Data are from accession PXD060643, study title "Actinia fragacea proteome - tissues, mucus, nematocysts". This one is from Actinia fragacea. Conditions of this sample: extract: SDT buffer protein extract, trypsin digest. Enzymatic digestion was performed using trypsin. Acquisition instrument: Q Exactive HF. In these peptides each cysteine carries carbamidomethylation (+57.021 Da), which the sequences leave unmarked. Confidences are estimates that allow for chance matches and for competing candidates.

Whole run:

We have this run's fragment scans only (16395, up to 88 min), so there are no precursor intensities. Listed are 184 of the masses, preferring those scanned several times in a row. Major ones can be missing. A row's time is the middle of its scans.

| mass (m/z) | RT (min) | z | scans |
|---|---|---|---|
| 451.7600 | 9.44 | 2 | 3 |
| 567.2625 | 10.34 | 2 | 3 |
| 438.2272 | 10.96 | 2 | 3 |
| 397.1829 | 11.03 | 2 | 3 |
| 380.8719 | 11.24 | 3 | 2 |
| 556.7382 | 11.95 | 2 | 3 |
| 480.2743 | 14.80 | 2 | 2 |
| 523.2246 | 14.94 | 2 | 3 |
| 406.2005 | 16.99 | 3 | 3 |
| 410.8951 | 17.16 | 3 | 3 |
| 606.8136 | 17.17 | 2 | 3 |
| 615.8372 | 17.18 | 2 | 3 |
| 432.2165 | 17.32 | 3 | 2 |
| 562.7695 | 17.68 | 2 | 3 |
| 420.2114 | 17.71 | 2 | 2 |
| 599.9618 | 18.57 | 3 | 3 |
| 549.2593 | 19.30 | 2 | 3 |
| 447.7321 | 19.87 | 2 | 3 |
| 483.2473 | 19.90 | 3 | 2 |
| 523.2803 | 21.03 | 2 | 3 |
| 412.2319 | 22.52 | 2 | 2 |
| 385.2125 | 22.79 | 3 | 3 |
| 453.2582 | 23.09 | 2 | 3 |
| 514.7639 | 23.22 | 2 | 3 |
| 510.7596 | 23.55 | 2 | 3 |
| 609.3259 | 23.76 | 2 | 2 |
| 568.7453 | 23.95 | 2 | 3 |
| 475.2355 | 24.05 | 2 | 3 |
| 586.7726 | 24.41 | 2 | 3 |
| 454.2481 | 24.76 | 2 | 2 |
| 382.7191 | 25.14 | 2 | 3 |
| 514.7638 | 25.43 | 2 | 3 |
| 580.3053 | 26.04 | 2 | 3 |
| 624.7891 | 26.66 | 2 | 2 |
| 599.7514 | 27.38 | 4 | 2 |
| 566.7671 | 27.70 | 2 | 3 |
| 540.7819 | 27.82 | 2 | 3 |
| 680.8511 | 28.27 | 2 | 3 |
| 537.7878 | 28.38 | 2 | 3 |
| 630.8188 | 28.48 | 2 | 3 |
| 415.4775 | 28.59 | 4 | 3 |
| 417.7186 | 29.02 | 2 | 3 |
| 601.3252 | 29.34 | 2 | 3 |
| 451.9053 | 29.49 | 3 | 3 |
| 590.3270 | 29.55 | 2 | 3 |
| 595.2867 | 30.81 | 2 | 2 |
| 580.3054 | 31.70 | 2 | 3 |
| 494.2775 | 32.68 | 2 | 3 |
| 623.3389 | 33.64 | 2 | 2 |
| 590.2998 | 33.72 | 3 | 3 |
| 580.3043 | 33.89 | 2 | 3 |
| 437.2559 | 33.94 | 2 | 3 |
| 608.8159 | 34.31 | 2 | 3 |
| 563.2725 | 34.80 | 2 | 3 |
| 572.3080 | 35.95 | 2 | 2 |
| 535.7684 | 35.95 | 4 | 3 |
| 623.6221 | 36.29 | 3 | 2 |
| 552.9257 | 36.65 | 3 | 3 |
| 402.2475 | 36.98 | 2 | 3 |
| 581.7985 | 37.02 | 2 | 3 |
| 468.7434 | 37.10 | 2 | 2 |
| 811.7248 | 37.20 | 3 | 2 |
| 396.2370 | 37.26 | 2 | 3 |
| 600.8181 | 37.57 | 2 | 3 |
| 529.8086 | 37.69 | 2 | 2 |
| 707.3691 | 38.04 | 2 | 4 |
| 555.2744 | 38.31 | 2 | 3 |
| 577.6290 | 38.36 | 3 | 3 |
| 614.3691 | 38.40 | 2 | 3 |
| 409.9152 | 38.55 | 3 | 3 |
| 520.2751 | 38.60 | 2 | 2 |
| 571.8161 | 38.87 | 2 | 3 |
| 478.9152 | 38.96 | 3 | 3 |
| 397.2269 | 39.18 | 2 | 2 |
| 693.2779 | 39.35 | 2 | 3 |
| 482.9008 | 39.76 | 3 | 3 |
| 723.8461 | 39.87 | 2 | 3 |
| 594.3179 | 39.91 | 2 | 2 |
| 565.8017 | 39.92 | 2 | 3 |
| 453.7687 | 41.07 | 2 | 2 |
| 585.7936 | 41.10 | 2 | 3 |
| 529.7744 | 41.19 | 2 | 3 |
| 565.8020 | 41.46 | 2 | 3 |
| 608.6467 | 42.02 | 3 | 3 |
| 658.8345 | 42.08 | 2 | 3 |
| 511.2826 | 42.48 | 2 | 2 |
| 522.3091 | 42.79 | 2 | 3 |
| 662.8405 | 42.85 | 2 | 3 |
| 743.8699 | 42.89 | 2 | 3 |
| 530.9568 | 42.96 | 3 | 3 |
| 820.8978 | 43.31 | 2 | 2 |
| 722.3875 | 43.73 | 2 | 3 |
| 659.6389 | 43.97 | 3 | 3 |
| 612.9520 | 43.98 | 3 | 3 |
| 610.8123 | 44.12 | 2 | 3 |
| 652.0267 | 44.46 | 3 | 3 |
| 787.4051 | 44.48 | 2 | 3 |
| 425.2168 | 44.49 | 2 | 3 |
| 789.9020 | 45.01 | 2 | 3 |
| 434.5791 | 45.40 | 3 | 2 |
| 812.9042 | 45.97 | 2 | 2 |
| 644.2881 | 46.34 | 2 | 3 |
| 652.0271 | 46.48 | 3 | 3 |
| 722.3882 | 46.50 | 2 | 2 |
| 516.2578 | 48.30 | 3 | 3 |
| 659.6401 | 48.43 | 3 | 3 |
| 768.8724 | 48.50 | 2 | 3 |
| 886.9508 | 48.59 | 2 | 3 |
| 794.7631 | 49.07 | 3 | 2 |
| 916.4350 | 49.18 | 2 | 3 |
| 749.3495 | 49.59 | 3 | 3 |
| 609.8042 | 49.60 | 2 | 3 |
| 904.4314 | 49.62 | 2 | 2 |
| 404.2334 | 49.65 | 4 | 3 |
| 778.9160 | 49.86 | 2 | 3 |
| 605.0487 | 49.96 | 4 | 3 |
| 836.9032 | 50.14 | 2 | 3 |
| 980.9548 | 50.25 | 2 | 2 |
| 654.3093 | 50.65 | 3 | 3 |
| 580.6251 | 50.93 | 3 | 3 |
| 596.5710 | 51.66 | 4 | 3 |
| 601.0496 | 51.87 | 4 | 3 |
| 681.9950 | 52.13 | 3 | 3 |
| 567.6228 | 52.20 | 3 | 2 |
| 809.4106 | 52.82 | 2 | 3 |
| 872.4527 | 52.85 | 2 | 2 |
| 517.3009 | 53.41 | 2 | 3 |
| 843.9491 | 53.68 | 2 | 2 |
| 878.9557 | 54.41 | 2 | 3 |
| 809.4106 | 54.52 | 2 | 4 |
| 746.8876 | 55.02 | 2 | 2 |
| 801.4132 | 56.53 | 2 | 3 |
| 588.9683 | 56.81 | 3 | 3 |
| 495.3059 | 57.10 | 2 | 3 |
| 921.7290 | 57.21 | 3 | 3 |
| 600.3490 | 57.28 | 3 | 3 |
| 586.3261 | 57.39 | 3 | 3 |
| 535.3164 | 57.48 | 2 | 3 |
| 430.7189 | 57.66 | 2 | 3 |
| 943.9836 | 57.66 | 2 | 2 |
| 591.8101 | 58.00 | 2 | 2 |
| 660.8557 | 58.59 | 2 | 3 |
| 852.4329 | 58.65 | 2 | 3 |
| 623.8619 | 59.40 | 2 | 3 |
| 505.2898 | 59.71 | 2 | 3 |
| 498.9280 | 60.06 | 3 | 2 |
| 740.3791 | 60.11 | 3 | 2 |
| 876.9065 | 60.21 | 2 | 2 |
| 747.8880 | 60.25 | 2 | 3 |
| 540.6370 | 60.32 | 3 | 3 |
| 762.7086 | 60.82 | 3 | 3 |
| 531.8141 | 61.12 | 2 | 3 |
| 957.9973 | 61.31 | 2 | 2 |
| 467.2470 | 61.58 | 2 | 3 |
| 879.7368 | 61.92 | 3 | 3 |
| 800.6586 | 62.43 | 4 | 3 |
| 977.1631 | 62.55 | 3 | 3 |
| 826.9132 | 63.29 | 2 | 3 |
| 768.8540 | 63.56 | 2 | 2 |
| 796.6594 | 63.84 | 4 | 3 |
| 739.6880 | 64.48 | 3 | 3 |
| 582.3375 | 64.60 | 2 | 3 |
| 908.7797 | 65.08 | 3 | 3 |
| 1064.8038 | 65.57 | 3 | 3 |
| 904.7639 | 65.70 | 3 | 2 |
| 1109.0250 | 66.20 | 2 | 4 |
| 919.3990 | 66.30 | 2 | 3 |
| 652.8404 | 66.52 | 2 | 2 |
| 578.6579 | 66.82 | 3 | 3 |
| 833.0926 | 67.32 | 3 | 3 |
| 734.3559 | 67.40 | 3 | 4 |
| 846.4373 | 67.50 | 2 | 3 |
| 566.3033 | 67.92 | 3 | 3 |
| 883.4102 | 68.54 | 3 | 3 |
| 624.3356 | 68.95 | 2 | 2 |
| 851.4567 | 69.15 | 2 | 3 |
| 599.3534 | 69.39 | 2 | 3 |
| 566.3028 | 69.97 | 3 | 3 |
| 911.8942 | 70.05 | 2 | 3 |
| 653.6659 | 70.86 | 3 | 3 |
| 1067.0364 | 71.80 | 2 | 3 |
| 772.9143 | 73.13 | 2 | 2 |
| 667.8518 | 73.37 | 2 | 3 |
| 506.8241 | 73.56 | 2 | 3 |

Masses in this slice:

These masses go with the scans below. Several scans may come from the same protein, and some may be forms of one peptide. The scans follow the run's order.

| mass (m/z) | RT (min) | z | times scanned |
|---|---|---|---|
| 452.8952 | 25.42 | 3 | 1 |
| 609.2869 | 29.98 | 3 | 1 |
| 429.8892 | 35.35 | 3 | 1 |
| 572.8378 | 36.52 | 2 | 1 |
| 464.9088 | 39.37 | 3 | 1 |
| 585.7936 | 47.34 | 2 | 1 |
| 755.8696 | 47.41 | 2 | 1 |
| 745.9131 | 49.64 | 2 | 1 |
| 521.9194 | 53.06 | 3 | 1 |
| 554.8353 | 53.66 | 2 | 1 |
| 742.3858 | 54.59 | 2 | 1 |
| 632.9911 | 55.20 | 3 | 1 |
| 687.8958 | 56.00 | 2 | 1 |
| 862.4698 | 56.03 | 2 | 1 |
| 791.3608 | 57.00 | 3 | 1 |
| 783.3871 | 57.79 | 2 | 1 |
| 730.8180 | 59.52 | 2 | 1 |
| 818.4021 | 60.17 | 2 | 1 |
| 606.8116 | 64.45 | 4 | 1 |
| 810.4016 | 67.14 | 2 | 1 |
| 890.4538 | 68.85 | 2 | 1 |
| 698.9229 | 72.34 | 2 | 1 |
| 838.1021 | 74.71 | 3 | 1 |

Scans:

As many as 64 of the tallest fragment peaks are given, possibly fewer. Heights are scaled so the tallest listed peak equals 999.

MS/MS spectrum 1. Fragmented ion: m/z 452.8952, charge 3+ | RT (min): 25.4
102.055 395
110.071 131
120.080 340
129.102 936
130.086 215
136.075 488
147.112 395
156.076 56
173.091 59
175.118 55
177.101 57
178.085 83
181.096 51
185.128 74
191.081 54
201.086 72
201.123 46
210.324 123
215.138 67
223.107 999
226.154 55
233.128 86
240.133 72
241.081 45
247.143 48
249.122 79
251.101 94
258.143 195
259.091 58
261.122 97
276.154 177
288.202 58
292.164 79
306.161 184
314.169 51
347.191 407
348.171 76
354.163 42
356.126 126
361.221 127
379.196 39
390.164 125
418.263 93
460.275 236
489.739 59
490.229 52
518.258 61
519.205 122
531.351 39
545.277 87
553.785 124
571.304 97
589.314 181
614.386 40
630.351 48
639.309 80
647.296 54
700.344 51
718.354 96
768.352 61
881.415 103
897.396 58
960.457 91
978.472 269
Call: SYKPYEELAEK
Certainty: 99%
Source protein: Hemicentin-2-like (LOC116286844, A0A6P8H9X0, Actinia tenebrosa)
Ions assigned: 102.06 [immonium E]; 129.10 [y1-18]; 130.09 [y1-17]; 136.08 [immonium Y]; 147.11 [y1]; 173.09 [int AE-28]; 181.10 [b3-18^2+]; 185.13 [int LA]; 201.09 [int AE]; 223.11 [a2]; 226.15 [int KP]; 233.13 [int PY-28]; 241.08 [int EE-18]; 251.10 [b2]; 258.14 [y2-18]; 259.09 [int EE]; 261.12 [int PY]; 276.15 [y2]; 292.16 [int YK]; 314.17 [int ELA]; 347.19 [y3]; 379.20 [b3]; 390.16 [int PYE]; 460.28 [y4]; 489.74 [y8^2+]; 518.26 [int KPYE]; 519.21 [int PYEE]; 545.28 [y9-17^2+]; 553.79 [y9^2+]; 571.30 [y5-18]; 589.31 [y5]; 639.31 [b5]; 700.34 [y6-18]; 718.35 [y6]; 768.35 [b6]; 881.42 [y7]; 897.40 [b7]; 960.46 [y8-18]; 978.47 [y8]

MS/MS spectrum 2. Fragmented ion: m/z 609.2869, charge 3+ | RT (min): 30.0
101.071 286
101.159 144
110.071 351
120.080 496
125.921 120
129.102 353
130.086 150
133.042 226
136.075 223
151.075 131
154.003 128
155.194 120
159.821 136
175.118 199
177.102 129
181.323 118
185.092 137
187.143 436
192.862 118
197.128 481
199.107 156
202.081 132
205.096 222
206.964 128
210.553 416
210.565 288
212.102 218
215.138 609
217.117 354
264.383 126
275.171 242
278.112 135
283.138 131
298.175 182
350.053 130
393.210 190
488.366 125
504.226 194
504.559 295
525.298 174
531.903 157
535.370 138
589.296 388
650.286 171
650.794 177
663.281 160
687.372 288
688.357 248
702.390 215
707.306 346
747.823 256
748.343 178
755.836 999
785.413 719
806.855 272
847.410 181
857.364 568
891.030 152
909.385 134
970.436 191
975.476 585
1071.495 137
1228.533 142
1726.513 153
Call: ITTPNAEELGHCDNVR
Certainty: 99%
Source protein: T-complex protein 1 subunit theta (LOC116290694, A0A6P8HB09, Actinia tenebrosa)
Ions assigned: 110.07 [immonium H]; 133.04 [immonium C(cam)]; 175.12 [y1]; 187.14 [a2]; 197.13 [b2-18]; 215.14 [b2]; 283.14 [int PNA]; 298.18 [b3-18]; 504.23 [y13^3+]; 504.56 [y13^3+ iso1]; 650.29 [y11^2+]; 650.79 [y11^2+ iso1]; 663.28 [y5]; 707.31 [y12^2+]; 755.84 [y13^2+]; 857.36 [y7]; 970.44 [y8]; 1228.53 [y10]

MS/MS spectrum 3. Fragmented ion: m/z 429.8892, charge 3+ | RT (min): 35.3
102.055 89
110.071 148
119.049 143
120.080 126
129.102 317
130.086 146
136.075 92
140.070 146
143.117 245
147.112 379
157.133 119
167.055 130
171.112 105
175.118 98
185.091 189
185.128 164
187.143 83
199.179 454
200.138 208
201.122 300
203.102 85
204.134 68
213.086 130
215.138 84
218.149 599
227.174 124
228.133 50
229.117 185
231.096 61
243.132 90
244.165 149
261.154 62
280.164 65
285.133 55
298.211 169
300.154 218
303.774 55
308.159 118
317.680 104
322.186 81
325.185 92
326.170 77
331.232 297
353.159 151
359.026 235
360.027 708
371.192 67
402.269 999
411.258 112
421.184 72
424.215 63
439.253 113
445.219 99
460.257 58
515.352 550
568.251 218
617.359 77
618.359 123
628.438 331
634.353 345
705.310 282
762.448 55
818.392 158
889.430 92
Call: VADLAIHFCNK
Certainty: 99%
Source protein: T-complex protein 1 subunit theta (LOC116290694, A0A6P8HB09, Actinia tenebrosa)
Ions assigned: 110.07 [immonium H]; 120.08 [immonium F]; 129.10 [y1-18]; 130.09 [y1-17]; 143.12 [a2]; 147.11 [y1]; 171.11 [b2]; 261.15 [y2]; 298.21 [int LAI]; 300.15 [int ADL]; 322.19 [int AIH]; 353.16 [y5^2+]; 371.19 [int ADLA]; 421.18 [y3]; 424.22 [precursor-17^3+]; 445.22 [y7^2+]; 568.25 [y4]; 705.31 [y5]; 818.39 [y6]; 889.43 [y7]

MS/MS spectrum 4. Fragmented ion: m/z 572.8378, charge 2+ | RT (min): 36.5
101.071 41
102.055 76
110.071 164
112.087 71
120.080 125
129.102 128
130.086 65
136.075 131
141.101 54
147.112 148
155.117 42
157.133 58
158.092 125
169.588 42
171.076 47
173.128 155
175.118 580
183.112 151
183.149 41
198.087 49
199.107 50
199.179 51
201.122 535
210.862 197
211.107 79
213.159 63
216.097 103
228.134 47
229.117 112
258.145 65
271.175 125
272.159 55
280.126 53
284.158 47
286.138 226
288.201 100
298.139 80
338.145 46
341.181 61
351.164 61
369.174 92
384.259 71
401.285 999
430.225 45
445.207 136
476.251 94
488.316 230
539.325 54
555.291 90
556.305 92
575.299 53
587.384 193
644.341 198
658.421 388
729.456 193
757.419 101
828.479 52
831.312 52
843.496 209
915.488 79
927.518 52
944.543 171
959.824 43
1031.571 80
Call: LSTNAAVTVLR
Certainty: 99%
Source protein: T-complex protein 1 subunit theta (LOC116290694, A0A6P8HB09, Actinia tenebrosa)
Ions assigned: 112.09 [immonium R-17]; 158.09 [y1-17]; 173.13 [a2]; 175.12 [y1]; 183.11 [b2-18]; 198.09 [int TN-18]; 201.12 [b2]; 213.16 [int VL]; 216.10 [int TN]; 271.18 [y2-17]; 272.16 [int AVT]; 284.16 [b3-18]; 288.20 [y2]; 488.32 [y4]; 587.38 [y5]; 658.42 [y6]; 729.46 [y7]; 843.50 [y8]; 927.52 [y9-17]; 944.54 [y9]; 1031.57 [y10]

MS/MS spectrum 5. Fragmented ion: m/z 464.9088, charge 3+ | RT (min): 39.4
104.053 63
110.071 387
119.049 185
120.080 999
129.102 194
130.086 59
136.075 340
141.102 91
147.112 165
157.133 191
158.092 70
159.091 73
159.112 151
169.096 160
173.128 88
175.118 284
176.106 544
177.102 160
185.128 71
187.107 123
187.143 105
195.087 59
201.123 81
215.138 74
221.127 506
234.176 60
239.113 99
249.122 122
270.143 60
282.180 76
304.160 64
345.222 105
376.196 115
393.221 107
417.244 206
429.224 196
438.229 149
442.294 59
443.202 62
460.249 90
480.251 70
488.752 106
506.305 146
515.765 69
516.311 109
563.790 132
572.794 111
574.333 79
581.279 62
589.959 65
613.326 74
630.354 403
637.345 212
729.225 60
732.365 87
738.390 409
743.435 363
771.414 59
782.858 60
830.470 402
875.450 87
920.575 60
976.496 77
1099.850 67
Call: FTPATHTMLAFR
Certainty: 99%
Source protein: Alanine--glyoxylate aminotransferase (LOC116301113, A0A6P8IH56, Actinia tenebrosa)
Ions assigned: 104.05 [immonium M]; 110.07 [immonium H]; 120.08 [immonium F]; 141.10 [int PA-28]; 157.13 [int LA-28]; 158.09 [y1-17]; 169.10 [int PA]; 175.12 [y1]; 185.13 [int LA]; 221.13 [a2]; 239.11 [int TH]; 249.12 [b2]; 270.14 [int TPA]; 376.20 [y3-17]; 393.22 [y3]; 429.22 [y7-18^2+]; 438.23 [y7^2+]; 488.75 [y8^2+]; 506.31 [y4]; 563.79 [y10-18^2+]; 572.79 [y10^2+]; 637.35 [y5]; 738.39 [y6]; 875.45 [y7]; 976.50 [y8]

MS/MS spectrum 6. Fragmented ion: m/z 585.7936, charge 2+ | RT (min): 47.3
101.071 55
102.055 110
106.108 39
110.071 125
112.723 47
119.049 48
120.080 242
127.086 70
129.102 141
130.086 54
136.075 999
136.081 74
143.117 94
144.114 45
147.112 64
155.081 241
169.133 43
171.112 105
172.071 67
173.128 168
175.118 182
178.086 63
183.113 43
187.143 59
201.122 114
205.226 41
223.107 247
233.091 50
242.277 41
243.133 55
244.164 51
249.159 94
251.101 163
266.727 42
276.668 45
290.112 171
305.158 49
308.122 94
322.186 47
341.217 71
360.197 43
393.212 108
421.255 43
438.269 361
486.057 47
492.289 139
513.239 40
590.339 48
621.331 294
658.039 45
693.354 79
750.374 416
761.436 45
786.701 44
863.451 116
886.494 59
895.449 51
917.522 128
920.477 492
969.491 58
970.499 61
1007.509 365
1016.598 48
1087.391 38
Call: YSGLEEAVFR
Certainty: 99%
Source protein: T-complex protein 1 subunit theta (LOC116290694, A0A6P8HB09, Actinia tenebrosa)
Ions assigned: 102.06 [immonium E]; 120.08 [immonium F]; 136.08 [immonium Y]; 143.12 [int GL-28]; 171.11 [int GL]; 175.12 [y1]; 223.11 [a2]; 233.09 [b2-18]; 243.13 [int LE]; 251.10 [b2]; 290.11 [b3-18]; 305.16 [y2-17]; 308.12 [b3]; 322.19 [y2]; 421.26 [y3]; 492.29 [y4]; 621.33 [y5]; 750.37 [y6]; 863.45 [y7]; 920.48 [y8]; 1007.51 [y9]

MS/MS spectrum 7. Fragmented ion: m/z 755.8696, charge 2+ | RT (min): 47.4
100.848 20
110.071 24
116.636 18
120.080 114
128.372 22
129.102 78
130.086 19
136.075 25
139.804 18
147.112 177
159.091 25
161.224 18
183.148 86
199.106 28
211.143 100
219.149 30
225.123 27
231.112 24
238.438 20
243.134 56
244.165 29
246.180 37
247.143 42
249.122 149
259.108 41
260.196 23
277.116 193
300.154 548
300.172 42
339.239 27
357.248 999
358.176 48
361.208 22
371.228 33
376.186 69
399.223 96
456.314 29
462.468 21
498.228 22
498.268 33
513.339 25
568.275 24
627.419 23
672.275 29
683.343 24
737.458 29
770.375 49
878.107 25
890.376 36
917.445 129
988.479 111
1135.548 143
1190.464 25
Call: EFVFAFSNAHDVK
Certainty: 99%
Source protein: Uncharacterized protein LOC116290565 (LOC116290565, A0A6P8HLJ6, Actinia tenebrosa)
Ions assigned: 110.07 [immonium H]; 120.08 [immonium F]; 129.10 [y1-18]; 130.09 [y1-17]; 147.11 [y1]; 246.18 [y2]; 249.12 [a2]; 259.11 [b2-18]; 277.12 [b2]; 358.18 [b3-18]; 361.21 [y3]; 376.19 [b3]; 498.27 [y4]; 568.28 [y10^2+]; 683.34 [y6]; 770.38 [y7]; 917.45 [y8]; 988.48 [y9]; 1135.55 [y10]

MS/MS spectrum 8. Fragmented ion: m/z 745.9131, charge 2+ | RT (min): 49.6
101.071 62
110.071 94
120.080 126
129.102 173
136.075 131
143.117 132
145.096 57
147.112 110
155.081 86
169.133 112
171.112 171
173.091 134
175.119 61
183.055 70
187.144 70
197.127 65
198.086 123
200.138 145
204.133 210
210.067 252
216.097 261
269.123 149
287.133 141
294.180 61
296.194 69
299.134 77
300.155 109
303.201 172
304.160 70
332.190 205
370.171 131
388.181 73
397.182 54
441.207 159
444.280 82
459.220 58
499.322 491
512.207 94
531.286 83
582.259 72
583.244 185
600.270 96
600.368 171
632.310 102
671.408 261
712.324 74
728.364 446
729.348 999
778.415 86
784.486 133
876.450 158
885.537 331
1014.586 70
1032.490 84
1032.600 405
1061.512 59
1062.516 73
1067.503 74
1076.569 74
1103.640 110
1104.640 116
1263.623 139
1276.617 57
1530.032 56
Call: ATNTAFTLATPVVGK
Certainty: 99%
Source protein: Uncharacterized protein LOC116290565 (LOC116290565, A0A6P8HLJ6, Actinia tenebrosa)
Ions assigned: 120.08 [immonium F]; 129.10 [y1-18]; 145.10 [a2]; 147.11 [y1]; 155.08 [b2-18]; 173.09 [b2]; 204.13 [y2]; 269.12 [b3-18]; 287.13 [b3]; 296.19 [int PVV]; 303.20 [y3]; 370.17 [b4-18]; 388.18 [b4]; 441.21 [b5-18]; 459.22 [b5]; 499.32 [y5]; 600.37 [y6]; 671.41 [y7]; 784.49 [y8]; 885.54 [y9]; 1014.59 [y10-18]; 1032.60 [y10]; 1103.64 [y11]; 1104.64 [y11 iso1]

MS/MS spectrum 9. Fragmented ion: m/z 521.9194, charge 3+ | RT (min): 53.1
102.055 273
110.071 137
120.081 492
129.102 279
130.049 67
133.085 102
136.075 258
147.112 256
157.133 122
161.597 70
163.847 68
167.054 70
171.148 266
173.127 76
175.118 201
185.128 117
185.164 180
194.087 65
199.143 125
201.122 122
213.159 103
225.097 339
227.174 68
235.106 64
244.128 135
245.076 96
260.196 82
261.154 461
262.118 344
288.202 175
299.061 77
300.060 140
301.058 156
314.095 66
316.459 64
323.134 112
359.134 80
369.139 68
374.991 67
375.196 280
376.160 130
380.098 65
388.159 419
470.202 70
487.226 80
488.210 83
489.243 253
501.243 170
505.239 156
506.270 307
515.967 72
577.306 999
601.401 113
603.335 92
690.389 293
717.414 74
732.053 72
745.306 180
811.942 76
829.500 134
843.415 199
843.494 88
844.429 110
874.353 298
Call: none found

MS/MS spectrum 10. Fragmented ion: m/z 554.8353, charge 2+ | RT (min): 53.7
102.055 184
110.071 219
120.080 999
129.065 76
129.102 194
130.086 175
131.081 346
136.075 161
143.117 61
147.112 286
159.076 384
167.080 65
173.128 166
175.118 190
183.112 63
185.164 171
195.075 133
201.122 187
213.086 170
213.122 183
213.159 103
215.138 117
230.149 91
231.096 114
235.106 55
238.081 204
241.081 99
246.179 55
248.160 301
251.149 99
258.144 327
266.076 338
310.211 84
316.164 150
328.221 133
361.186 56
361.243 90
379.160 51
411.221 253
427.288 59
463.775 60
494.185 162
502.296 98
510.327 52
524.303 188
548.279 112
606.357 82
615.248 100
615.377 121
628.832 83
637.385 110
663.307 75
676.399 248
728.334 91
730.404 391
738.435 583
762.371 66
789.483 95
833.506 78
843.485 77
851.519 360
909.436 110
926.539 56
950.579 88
Call: SAVLTLLYTK
Certainty: 99%
Source protein: Hemicentin-2-like (LOC116286844, A0A6P8H9X0, Actinia tenebrosa)
Ions assigned: 129.10 [y1-18]; 130.09 [y1-17]; 131.08 [a2]; 136.08 [immonium Y]; 147.11 [y1]; 159.08 [b2]; 230.15 [a3]; 248.16 [y2]; 258.14 [b3]; 310.21 [int LTL-18]; 328.22 [int LTL]; 411.22 [y3]; 427.29 [int VLTL]; 524.30 [y4]; 637.39 [y5]; 738.44 [y6]; 833.51 [y7-18]; 843.49 [b8-18]; 851.52 [y7]; 950.58 [y8]

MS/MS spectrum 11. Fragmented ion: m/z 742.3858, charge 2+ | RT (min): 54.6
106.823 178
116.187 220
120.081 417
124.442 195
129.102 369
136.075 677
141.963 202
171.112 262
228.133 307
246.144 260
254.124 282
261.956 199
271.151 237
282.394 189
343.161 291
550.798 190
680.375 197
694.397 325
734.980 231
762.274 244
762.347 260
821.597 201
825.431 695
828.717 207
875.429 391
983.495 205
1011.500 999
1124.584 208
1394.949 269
Call: NRPVNIMGEINNI
Certainty: 99%
Source protein: CDK5 regulatory subunit-associated protein 3-like (LOC116293494, A0A6P8HP18, Actinia tenebrosa)
Ions assigned: 228.13 [y2-18]; 246.14 [y2]; 254.12 [b2-17]; 271.15 [b2]; 343.16 [y3-17]; 694.40 [b6]; 825.43 [b7]; 1011.50 [b9]; 1124.58 [b10]

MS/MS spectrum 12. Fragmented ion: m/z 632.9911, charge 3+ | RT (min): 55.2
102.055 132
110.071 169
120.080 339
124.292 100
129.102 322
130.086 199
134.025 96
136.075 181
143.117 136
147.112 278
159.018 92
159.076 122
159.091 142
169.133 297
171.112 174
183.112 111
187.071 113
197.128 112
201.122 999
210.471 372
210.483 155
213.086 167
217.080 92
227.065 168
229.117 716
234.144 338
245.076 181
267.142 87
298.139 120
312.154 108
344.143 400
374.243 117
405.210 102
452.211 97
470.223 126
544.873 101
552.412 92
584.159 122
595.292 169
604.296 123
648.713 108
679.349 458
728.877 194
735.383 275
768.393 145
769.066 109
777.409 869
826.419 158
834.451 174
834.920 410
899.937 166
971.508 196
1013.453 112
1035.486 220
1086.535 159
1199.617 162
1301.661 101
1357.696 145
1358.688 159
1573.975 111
Call: VEDPVGTIDHVASETLSK
Certainty: 99%
Source protein: Uncharacterized protein LOC116290565 (LOC116290565, A0A6P8HLJ6, Actinia tenebrosa)
Ions assigned: 102.06 [immonium E]; 110.07 [immonium H]; 129.10 [y1-18]; 130.09 [y1-17]; 143.12 [int VA-28]; 147.11 [y1]; 159.08 [int GT]; 169.13 [int PV-28]; 171.11 [int VA]; 197.13 [int PV]; 201.12 [a2]; 213.09 [int DP]; 217.08 [int SE]; 227.07 [int ED-18]; 229.12 [b2]; 234.14 [y2]; 245.08 [int ED]; 312.15 [int DPV]; 344.14 [b3]; 679.35 [y13^2+]; 728.88 [y14^2+]; 735.38 [y7]; 777.41 [y15^2+]; 834.45 [y8]; 834.92 [y16^2+]; 971.51 [y9]; 1086.54 [y10]; 1199.62 [y11]; 1357.70 [y13]; 1358.69 [y13 iso1]

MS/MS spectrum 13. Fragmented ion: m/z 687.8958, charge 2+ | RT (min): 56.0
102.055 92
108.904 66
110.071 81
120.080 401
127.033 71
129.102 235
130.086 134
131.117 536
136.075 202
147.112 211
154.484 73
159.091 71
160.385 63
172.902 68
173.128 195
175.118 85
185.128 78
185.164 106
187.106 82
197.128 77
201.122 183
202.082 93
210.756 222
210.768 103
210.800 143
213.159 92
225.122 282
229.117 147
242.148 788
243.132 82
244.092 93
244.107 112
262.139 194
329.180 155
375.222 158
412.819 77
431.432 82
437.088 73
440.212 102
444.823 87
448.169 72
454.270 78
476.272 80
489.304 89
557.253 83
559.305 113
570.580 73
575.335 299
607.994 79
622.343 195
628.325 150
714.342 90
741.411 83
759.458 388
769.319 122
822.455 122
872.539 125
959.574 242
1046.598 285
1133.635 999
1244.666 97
Call: LQSSSLALSLIDK
Certainty: 99%
Source protein: Hemicentin-2-like (LOC116286844, A0A6P8H9X0, Actinia tenebrosa)
Ions assigned: 129.10 [y1-18]; 130.09 [y1-17]; 147.11 [y1]; 173.13 [int SL-28]; 185.13 [int LA]; 201.12 [int SL]; 225.12 [b2-17]; 229.12 [int ID]; 242.15 [b2]; 262.14 [y2]; 329.18 [b3]; 375.22 [y3]; 575.34 [y5]; 622.34 [y12-18^2+]; 759.46 [y7]; 872.54 [y8]; 959.57 [y9]; 1046.60 [y10]; 1133.64 [y11]; 1244.67 [y12-17]

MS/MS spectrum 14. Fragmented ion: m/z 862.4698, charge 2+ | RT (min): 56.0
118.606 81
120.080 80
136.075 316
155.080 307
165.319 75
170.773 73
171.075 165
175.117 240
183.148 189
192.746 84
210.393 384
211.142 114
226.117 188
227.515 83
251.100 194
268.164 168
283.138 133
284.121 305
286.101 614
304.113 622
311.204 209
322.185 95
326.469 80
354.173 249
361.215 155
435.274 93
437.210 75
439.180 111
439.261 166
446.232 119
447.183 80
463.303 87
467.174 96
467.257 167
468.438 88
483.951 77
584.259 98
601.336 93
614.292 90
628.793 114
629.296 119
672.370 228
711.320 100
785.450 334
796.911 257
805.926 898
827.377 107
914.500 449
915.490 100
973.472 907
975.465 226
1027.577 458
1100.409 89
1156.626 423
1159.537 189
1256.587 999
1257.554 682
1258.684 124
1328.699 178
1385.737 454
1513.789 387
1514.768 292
Call: LPGAGATEIELANQIAR
Certainty: 99%
Source protein: T-complex protein 1 subunit theta (LOC116290694, A0A6P8HB09, Actinia tenebrosa)
Ions assigned: 175.12 [y1]; 183.15 [a2]; 211.14 [b2]; 226.12 [int PGA]; 268.16 [b3]; 283.14 [int PGAG]; 354.17 [int PGAGA]; 439.26 [a6]; 467.26 [b6]; 601.34 [y5]; 672.37 [y6]; 785.45 [y7]; 796.91 [y16-18^2+]; 805.93 [y16^2+]; 914.50 [y8]; 1027.58 [y9]; 1156.63 [y10]; 1328.70 [y12]; 1385.74 [y13]; 1513.79 [y15]

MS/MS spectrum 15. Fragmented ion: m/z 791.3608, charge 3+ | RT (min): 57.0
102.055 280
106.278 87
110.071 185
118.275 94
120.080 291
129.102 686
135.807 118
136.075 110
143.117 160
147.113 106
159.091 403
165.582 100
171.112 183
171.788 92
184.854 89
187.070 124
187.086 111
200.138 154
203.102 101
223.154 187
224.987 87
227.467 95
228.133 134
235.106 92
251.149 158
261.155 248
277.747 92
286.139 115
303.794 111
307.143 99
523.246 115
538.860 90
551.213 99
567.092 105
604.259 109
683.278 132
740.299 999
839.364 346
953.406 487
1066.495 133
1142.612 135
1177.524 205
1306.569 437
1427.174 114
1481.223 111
Call: LKDFGLDDSGEEINVGCFDNK
Certainty: 90%
Source protein: Protein disulfide-isomerase (LOC116301764, A0A6P8IJX6, Actinia tenebrosa)
Ions assigned: 102.06 [immonium E]; 120.08 [immonium F]; 129.10 [y1-18]; 143.12 [int GL-28]; 147.11 [y1]; 171.11 [int GL]; 187.07 [int GE]; 200.14 [int IN-28]; 228.13 [int IN]; 261.16 [y2]; 286.14 [int GLD]; 523.25 [y4]; 683.28 [y5]; 740.30 [y6]; 839.36 [y7]; 953.41 [y8]; 1066.50 [y9]; 1177.52 [b11]; 1306.57 [b12]

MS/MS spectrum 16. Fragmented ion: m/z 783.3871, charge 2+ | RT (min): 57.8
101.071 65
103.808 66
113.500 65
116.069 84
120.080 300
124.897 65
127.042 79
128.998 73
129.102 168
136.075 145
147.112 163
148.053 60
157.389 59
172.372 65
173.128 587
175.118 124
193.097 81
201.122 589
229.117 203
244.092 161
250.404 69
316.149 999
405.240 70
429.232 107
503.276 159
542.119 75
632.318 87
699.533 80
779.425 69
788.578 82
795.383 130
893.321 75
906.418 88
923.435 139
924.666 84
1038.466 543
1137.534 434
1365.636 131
Call: SLDIVDQYENLEK
Certainty: 99%
Source protein: Alanine--glyoxylate aminotransferase (LOC116301113, A0A6P8IH56, Actinia tenebrosa)
Ions assigned: 101.07 [immonium Q]; 129.10 [y1-18]; 136.08 [immonium Y]; 147.11 [y1]; 173.13 [a2]; 201.12 [b2]; 229.12 [int LD]; 244.09 [int DQ]; 316.15 [b3]; 429.23 [b4]; 503.28 [y4]; 632.32 [y5]; 795.38 [y6]; 906.42 [y7-17]; 923.44 [y7]; 1038.47 [y8]; 1137.53 [y9]; 1365.64 [y11]

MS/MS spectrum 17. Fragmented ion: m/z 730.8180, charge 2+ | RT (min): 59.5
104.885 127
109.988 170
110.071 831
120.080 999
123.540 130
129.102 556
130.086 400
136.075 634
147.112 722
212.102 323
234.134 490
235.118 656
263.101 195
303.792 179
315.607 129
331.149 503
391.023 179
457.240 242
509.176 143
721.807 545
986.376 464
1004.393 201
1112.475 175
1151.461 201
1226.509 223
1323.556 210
Call: HPNFDFMDFYK
Certainty: 99%
Source protein: Alanine--glyoxylate aminotransferase (LOC116301113, A0A6P8IH56, Actinia tenebrosa)
Ions assigned: 110.07 [immonium H]; 120.08 [immonium F]; 129.10 [y1-18]; 130.09 [y1-17]; 136.08 [immonium Y]; 147.11 [y1]; 212.10 [int PN]; 235.12 [b2]; 263.10 [int FD]; 331.15 [b3-18]; 457.24 [y3]; 721.81 [precursor-18^2+]; 986.38 [b8-18]; 1004.39 [b8]; 1112.48 [y8]; 1151.46 [b9]; 1226.51 [y9]; 1323.56 [y10]

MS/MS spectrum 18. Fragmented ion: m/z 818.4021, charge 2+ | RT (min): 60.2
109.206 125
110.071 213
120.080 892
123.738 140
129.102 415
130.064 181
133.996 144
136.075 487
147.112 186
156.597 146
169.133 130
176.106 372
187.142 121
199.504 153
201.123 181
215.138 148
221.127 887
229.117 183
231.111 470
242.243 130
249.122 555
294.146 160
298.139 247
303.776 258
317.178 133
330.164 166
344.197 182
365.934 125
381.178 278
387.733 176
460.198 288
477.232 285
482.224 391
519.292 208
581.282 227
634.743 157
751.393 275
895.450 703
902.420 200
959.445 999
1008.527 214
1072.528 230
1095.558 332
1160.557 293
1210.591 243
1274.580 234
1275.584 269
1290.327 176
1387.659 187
Call: FTLDSLGSGLYTSM[Oxidation]K
Certainty: 99%
Source protein: Hemicentin-2-like (LOC116286844, A0A6P8H9X0, Actinia tenebrosa)
Ions assigned: 120.08 [immonium F]; 129.10 [y1-18]; 136.08 [immonium Y]; 147.11 [y1]; 187.14 [int TL-28]; 201.12 [int SL]; 215.14 [int TL]; 221.13 [a2]; 229.12 [int LD]; 231.11 [b2-18]; 249.12 [b2]; 294.15 [y2]; 317.18 [y3-64]; 330.16 [int TLD]; 344.20 [b3-18]; 381.18 [y3]; 477.23 [b4]; 482.22 [y4]; 751.39 [y7-64]; 895.45 [y9-64]; 902.42 [y8]; 959.45 [y9]; 1008.53 [y10-64]; 1072.53 [y10]; 1095.56 [y11-64]; 1210.59 [y12-64]; 1274.58 [y12]; 1275.58 [y12 iso1]; 1387.66 [y13]

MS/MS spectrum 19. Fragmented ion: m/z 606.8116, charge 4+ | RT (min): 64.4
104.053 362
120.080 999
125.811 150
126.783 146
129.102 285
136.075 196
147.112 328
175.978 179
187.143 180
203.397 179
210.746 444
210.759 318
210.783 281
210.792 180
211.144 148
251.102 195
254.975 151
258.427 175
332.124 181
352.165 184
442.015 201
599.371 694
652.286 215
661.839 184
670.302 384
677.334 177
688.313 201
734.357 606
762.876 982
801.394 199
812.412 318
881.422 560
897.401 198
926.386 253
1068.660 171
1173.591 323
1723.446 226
Call: EKDDVTIVGFFSDEKDPLLEK
Certainty: 90%
Source protein: Protein disulfide-isomerase (LOC116301764, A0A6P8IJX6, Actinia tenebrosa)
Ions assigned: 120.08 [immonium F]; 129.10 [y1-18]; 147.11 [y1]; 352.17 [int GFF]; 599.37 [y5]; 670.30 [b6-18]; 688.31 [b6]; 762.88 [y13^2+]; 801.39 [b7]; 812.41 [y14^2+]; 1173.59 [y10]

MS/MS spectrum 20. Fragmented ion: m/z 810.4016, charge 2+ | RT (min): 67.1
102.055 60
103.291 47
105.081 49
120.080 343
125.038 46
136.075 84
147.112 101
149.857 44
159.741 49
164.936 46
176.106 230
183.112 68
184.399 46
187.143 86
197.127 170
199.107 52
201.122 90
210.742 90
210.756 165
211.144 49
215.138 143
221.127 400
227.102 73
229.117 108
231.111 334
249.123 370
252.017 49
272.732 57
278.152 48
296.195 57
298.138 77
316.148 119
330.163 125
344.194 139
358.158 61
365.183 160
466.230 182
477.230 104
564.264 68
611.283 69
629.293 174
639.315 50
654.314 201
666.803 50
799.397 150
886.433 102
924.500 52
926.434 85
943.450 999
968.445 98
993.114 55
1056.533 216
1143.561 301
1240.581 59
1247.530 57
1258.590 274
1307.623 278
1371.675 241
Compared with scan 18, the neutral mass is about 16.00 Da lighter. Shared peaks include scan 18's b2, b4 and y1. Moved by the same mass: that scan's y2 to 278.15, y3 to 365.18, y4 to 466.23, y8 to 886.43, y9 to 943.45.
Call: FTLDSLGSGLYTSMK
Certainty: 99%
Source protein: Hemicentin-2-like (LOC116286844, A0A6P8H9X0, Actinia tenebrosa)
Ions assigned: 120.08 [immonium F]; 136.08 [immonium Y]; 147.11 [y1]; 183.11 [int SL-18]; 187.14 [int TL-28]; 197.13 [int TL-18]; 201.12 [int SL]; 215.14 [int TL]; 221.13 [a2]; 229.12 [int LD]; 231.11 [b2-18]; 249.12 [b2]; 278.15 [y2]; 298.14 [int LDS-18]; 316.15 [int LDS]; 330.16 [int TLD]; 344.19 [b3-18]; 365.18 [y3]; 466.23 [y4]; 477.23 [b4]; 564.26 [b5]; 611.28 [y5-18]; 629.29 [y5]; 799.40 [y7]; 886.43 [y8]; 943.45 [y9]; 1056.53 [y10]; 1143.56 [y11]; 1240.58 [y12-18]; 1258.59 [y12]; 1371.68 [y13]

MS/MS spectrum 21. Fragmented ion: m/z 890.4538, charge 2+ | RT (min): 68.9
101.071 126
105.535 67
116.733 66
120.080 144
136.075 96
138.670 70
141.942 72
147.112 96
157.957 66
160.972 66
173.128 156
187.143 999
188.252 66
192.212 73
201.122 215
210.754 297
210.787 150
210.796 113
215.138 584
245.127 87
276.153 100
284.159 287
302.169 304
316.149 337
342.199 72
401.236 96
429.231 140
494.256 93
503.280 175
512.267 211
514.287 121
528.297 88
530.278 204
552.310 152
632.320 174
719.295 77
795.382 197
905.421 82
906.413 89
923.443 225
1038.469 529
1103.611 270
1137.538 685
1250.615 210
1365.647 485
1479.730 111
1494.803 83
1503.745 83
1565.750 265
Compared with scan 16, the neutral mass is about 214.13 Da heavier. Shared peaks include scan 16's y1, y4, y5, y6, y7, y8, y9 and y11. Shifted by that mass: scan 16's b3 to 530.28 (b5 here).
Call: TLSLDIVDQYENLEK
Certainty: 99%
Source protein: Alanine--glyoxylate aminotransferase (LOC116301113, A0A6P8IH56, Actinia tenebrosa)
Ions assigned: 101.07 [immonium Q]; 136.08 [immonium Y]; 147.11 [y1]; 173.13 [int LS-28]; 187.14 [a2]; 201.12 [int LS]; 215.14 [b2]; 276.15 [y2]; 284.16 [b3-18]; 302.17 [b3]; 316.15 [int SLD]; 342.20 [int LDI]; 429.23 [int LSLD]; 503.28 [y4]; 512.27 [b5-18]; 530.28 [b5]; 632.32 [y5]; 795.38 [y6]; 906.41 [y7-17]; 923.44 [y7]; 1038.47 [y8]; 1137.54 [y9]; 1250.62 [y10]; 1365.65 [y11]; 1565.75 [y13]

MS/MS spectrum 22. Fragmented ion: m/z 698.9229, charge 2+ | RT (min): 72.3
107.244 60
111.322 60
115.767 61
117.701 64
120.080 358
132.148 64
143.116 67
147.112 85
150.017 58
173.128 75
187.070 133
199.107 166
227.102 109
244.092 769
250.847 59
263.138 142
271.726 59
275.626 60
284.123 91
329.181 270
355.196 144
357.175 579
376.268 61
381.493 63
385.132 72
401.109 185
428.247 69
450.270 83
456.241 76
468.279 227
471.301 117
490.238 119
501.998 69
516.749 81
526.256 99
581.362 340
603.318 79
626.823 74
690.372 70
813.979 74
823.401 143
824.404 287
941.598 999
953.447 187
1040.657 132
Call: DAGLVPSAVLIITK
Certainty: 90%
Source protein: UBX domain-containing protein 1-A-like (LOC116294357, A0A6P8HQG7, Actinia tenebrosa)
Ions assigned: 147.11 [y1]; 187.07 [b2]; 244.09 [b3]; 329.18 [a4]; 355.20 [int VPSA]; 357.18 [b4]; 428.25 [a5]; 456.24 [b5]; 468.28 [int PSAVL]; 471.30 [y9^2+]; 581.36 [int PSAVLI]; 941.60 [y9]; 1040.66 [y10]

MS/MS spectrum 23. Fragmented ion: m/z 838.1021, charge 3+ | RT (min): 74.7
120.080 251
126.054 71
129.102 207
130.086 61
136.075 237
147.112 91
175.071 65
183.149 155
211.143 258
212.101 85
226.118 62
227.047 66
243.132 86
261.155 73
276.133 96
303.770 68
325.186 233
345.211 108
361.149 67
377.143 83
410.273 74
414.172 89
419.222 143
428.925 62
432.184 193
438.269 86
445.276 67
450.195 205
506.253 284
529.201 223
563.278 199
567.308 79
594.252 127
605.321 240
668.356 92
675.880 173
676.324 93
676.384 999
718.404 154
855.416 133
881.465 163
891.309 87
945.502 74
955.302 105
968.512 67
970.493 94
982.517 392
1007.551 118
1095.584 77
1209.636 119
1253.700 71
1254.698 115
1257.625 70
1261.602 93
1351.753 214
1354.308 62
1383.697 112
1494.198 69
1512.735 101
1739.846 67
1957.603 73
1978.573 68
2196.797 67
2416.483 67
Call: SSFGAIPLNLESSNITYLVSSANK
Certainty: 99%
Source protein: Alanine--glyoxylate aminotransferase (LOC116301113, A0A6P8IH56, Actinia tenebrosa)
Ions assigned: 120.08 [immonium F]; 129.10 [y1-18]; 130.09 [y1-17]; 136.08 [immonium Y]; 147.11 [y1]; 175.07 [b2]; 261.16 [y2]; 276.13 [int FGA]; 325.19 [int PLN]; 361.15 [b4-18]; 419.22 [y4]; 432.18 [b5-18]; 438.27 [int IPLN]; 450.20 [b5]; 506.25 [y5]; 563.28 [b6]; 567.31 [int PLNLE]; 605.32 [y6]; 718.40 [y7]; 881.47 [y8]; 982.52 [y9]; 1095.58 [y10]; 1209.64 [y11]; 1383.70 [y13]; 1512.74 [y14]; 1739.85 [y16]

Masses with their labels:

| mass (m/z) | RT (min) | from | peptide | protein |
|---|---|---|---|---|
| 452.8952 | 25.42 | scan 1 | SYKPYEELAEK | Hemicentin-2-like (A0A6P8H9X0) |
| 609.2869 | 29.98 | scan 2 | ITTPNAEELGHCDNVR | T-complex protein 1 subunit theta (A0A6P8HB09) |
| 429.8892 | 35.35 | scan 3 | VADLAIHFCNK | T-complex protein 1 subunit theta (A0A6P8HB09) |
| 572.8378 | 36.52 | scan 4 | LSTNAAVTVLR | T-complex protein 1 subunit theta (A0A6P8HB09) |
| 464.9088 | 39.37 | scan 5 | FTPATHTMLAFR | Alanine--glyoxylate aminotransferase (A0A6P8IH56) |
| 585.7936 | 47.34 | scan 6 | YSGLEEAVFR | T-complex protein 1 subunit theta (A0A6P8HB09) |
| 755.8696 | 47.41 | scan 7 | EFVFAFSNAHDVK | Uncharacterized protein LOC116290565 (A0A6P8HLJ6) |
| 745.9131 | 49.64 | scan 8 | ATNTAFTLATPVVGK | Uncharacterized protein LOC116290565 (A0A6P8HLJ6) |
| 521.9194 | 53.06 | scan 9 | unknown | - |
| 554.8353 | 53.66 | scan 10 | SAVLTLLYTK | Hemicentin-2-like (A0A6P8H9X0) |
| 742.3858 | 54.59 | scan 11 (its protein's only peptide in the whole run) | NRPVNIMGEINNI | CDK5 regulatory subunit-associated protein 3-like (A0A6P8HP18) (rests on one peptide) |
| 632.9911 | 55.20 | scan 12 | VEDPVGTIDHVASETLSK | Uncharacterized protein LOC116290565 (A0A6P8HLJ6) |
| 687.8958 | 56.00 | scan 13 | LQSSSLALSLIDK | Hemicentin-2-like (A0A6P8H9X0) |
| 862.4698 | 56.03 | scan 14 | LPGAGATEIELANQIAR | T-complex protein 1 subunit theta (A0A6P8HB09) |
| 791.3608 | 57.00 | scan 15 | LKDFGLDDSGEEINVGCFDNK | Protein disulfide-isomerase (A0A6P8IJX6) |
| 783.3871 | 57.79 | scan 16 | SLDIVDQYENLEK | Alanine--glyoxylate aminotransferase (A0A6P8IH56) |
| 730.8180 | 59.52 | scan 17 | HPNFDFMDFYK | Alanine--glyoxylate aminotransferase (A0A6P8IH56) |
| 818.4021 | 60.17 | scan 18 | FTLDSLGSGLYTSM[Oxidation]K | Hemicentin-2-like (A0A6P8H9X0) |
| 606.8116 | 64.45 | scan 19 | EKDDVTIVGFFSDEKDPLLEK | Protein disulfide-isomerase (A0A6P8IJX6) |
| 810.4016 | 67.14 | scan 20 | FTLDSLGSGLYTSMK | Hemicentin-2-like (A0A6P8H9X0) |
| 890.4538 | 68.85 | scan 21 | TLSLDIVDQYENLEK | Alanine--glyoxylate aminotransferase (A0A6P8IH56) |
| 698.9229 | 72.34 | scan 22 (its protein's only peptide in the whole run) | DAGLVPSAVLIITK | UBX domain-containing protein 1-A-like (A0A6P8HQG7) (rests on one peptide) |
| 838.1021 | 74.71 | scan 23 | SSFGAIPLNLESSNITYLVSSANK | Alanine--glyoxylate aminotransferase (A0A6P8IH56) |

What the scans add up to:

- Scans 1, 10, 13, 18 and 20: 4 peptides of Hemicentin-2-like (LOC116286844, A0A6P8H9X0, Actinia tenebrosa). These scans cover residues 44-58, 241-251, 428-440 and 498-507 of its 601 residues.
- Scans 2, 3, 4, 6 and 14: 5 peptides of T-complex protein 1 subunit theta (LOC116290694, A0A6P8HB09, Actinia tenebrosa). These scans cover residues 21-30, 296-306, 335-350, 408-424 and 509-519 of its 543 residues.
- Scans 5, 16, 17, 21 and 23: 5 peptides of Alanine--glyoxylate aminotransferase (LOC116301113, A0A6P8IH56, Actinia tenebrosa). These scans cover residues 220-243, 270-284, 290-301 and 357-367 of its 422 residues.
- Scans 7, 8 and 12: 3 peptides of Uncharacterized protein LOC116290565 (LOC116290565, A0A6P8HLJ6, Actinia tenebrosa). These scans cover residues 80-112 and 275-287 of its 371 residues.
- Scans 15 and 19: 2 peptides of Protein disulfide-isomerase (LOC116301764, A0A6P8IJX6, Actinia tenebrosa). These scans cover residues 300-320 and 459-479 of its 641 residues.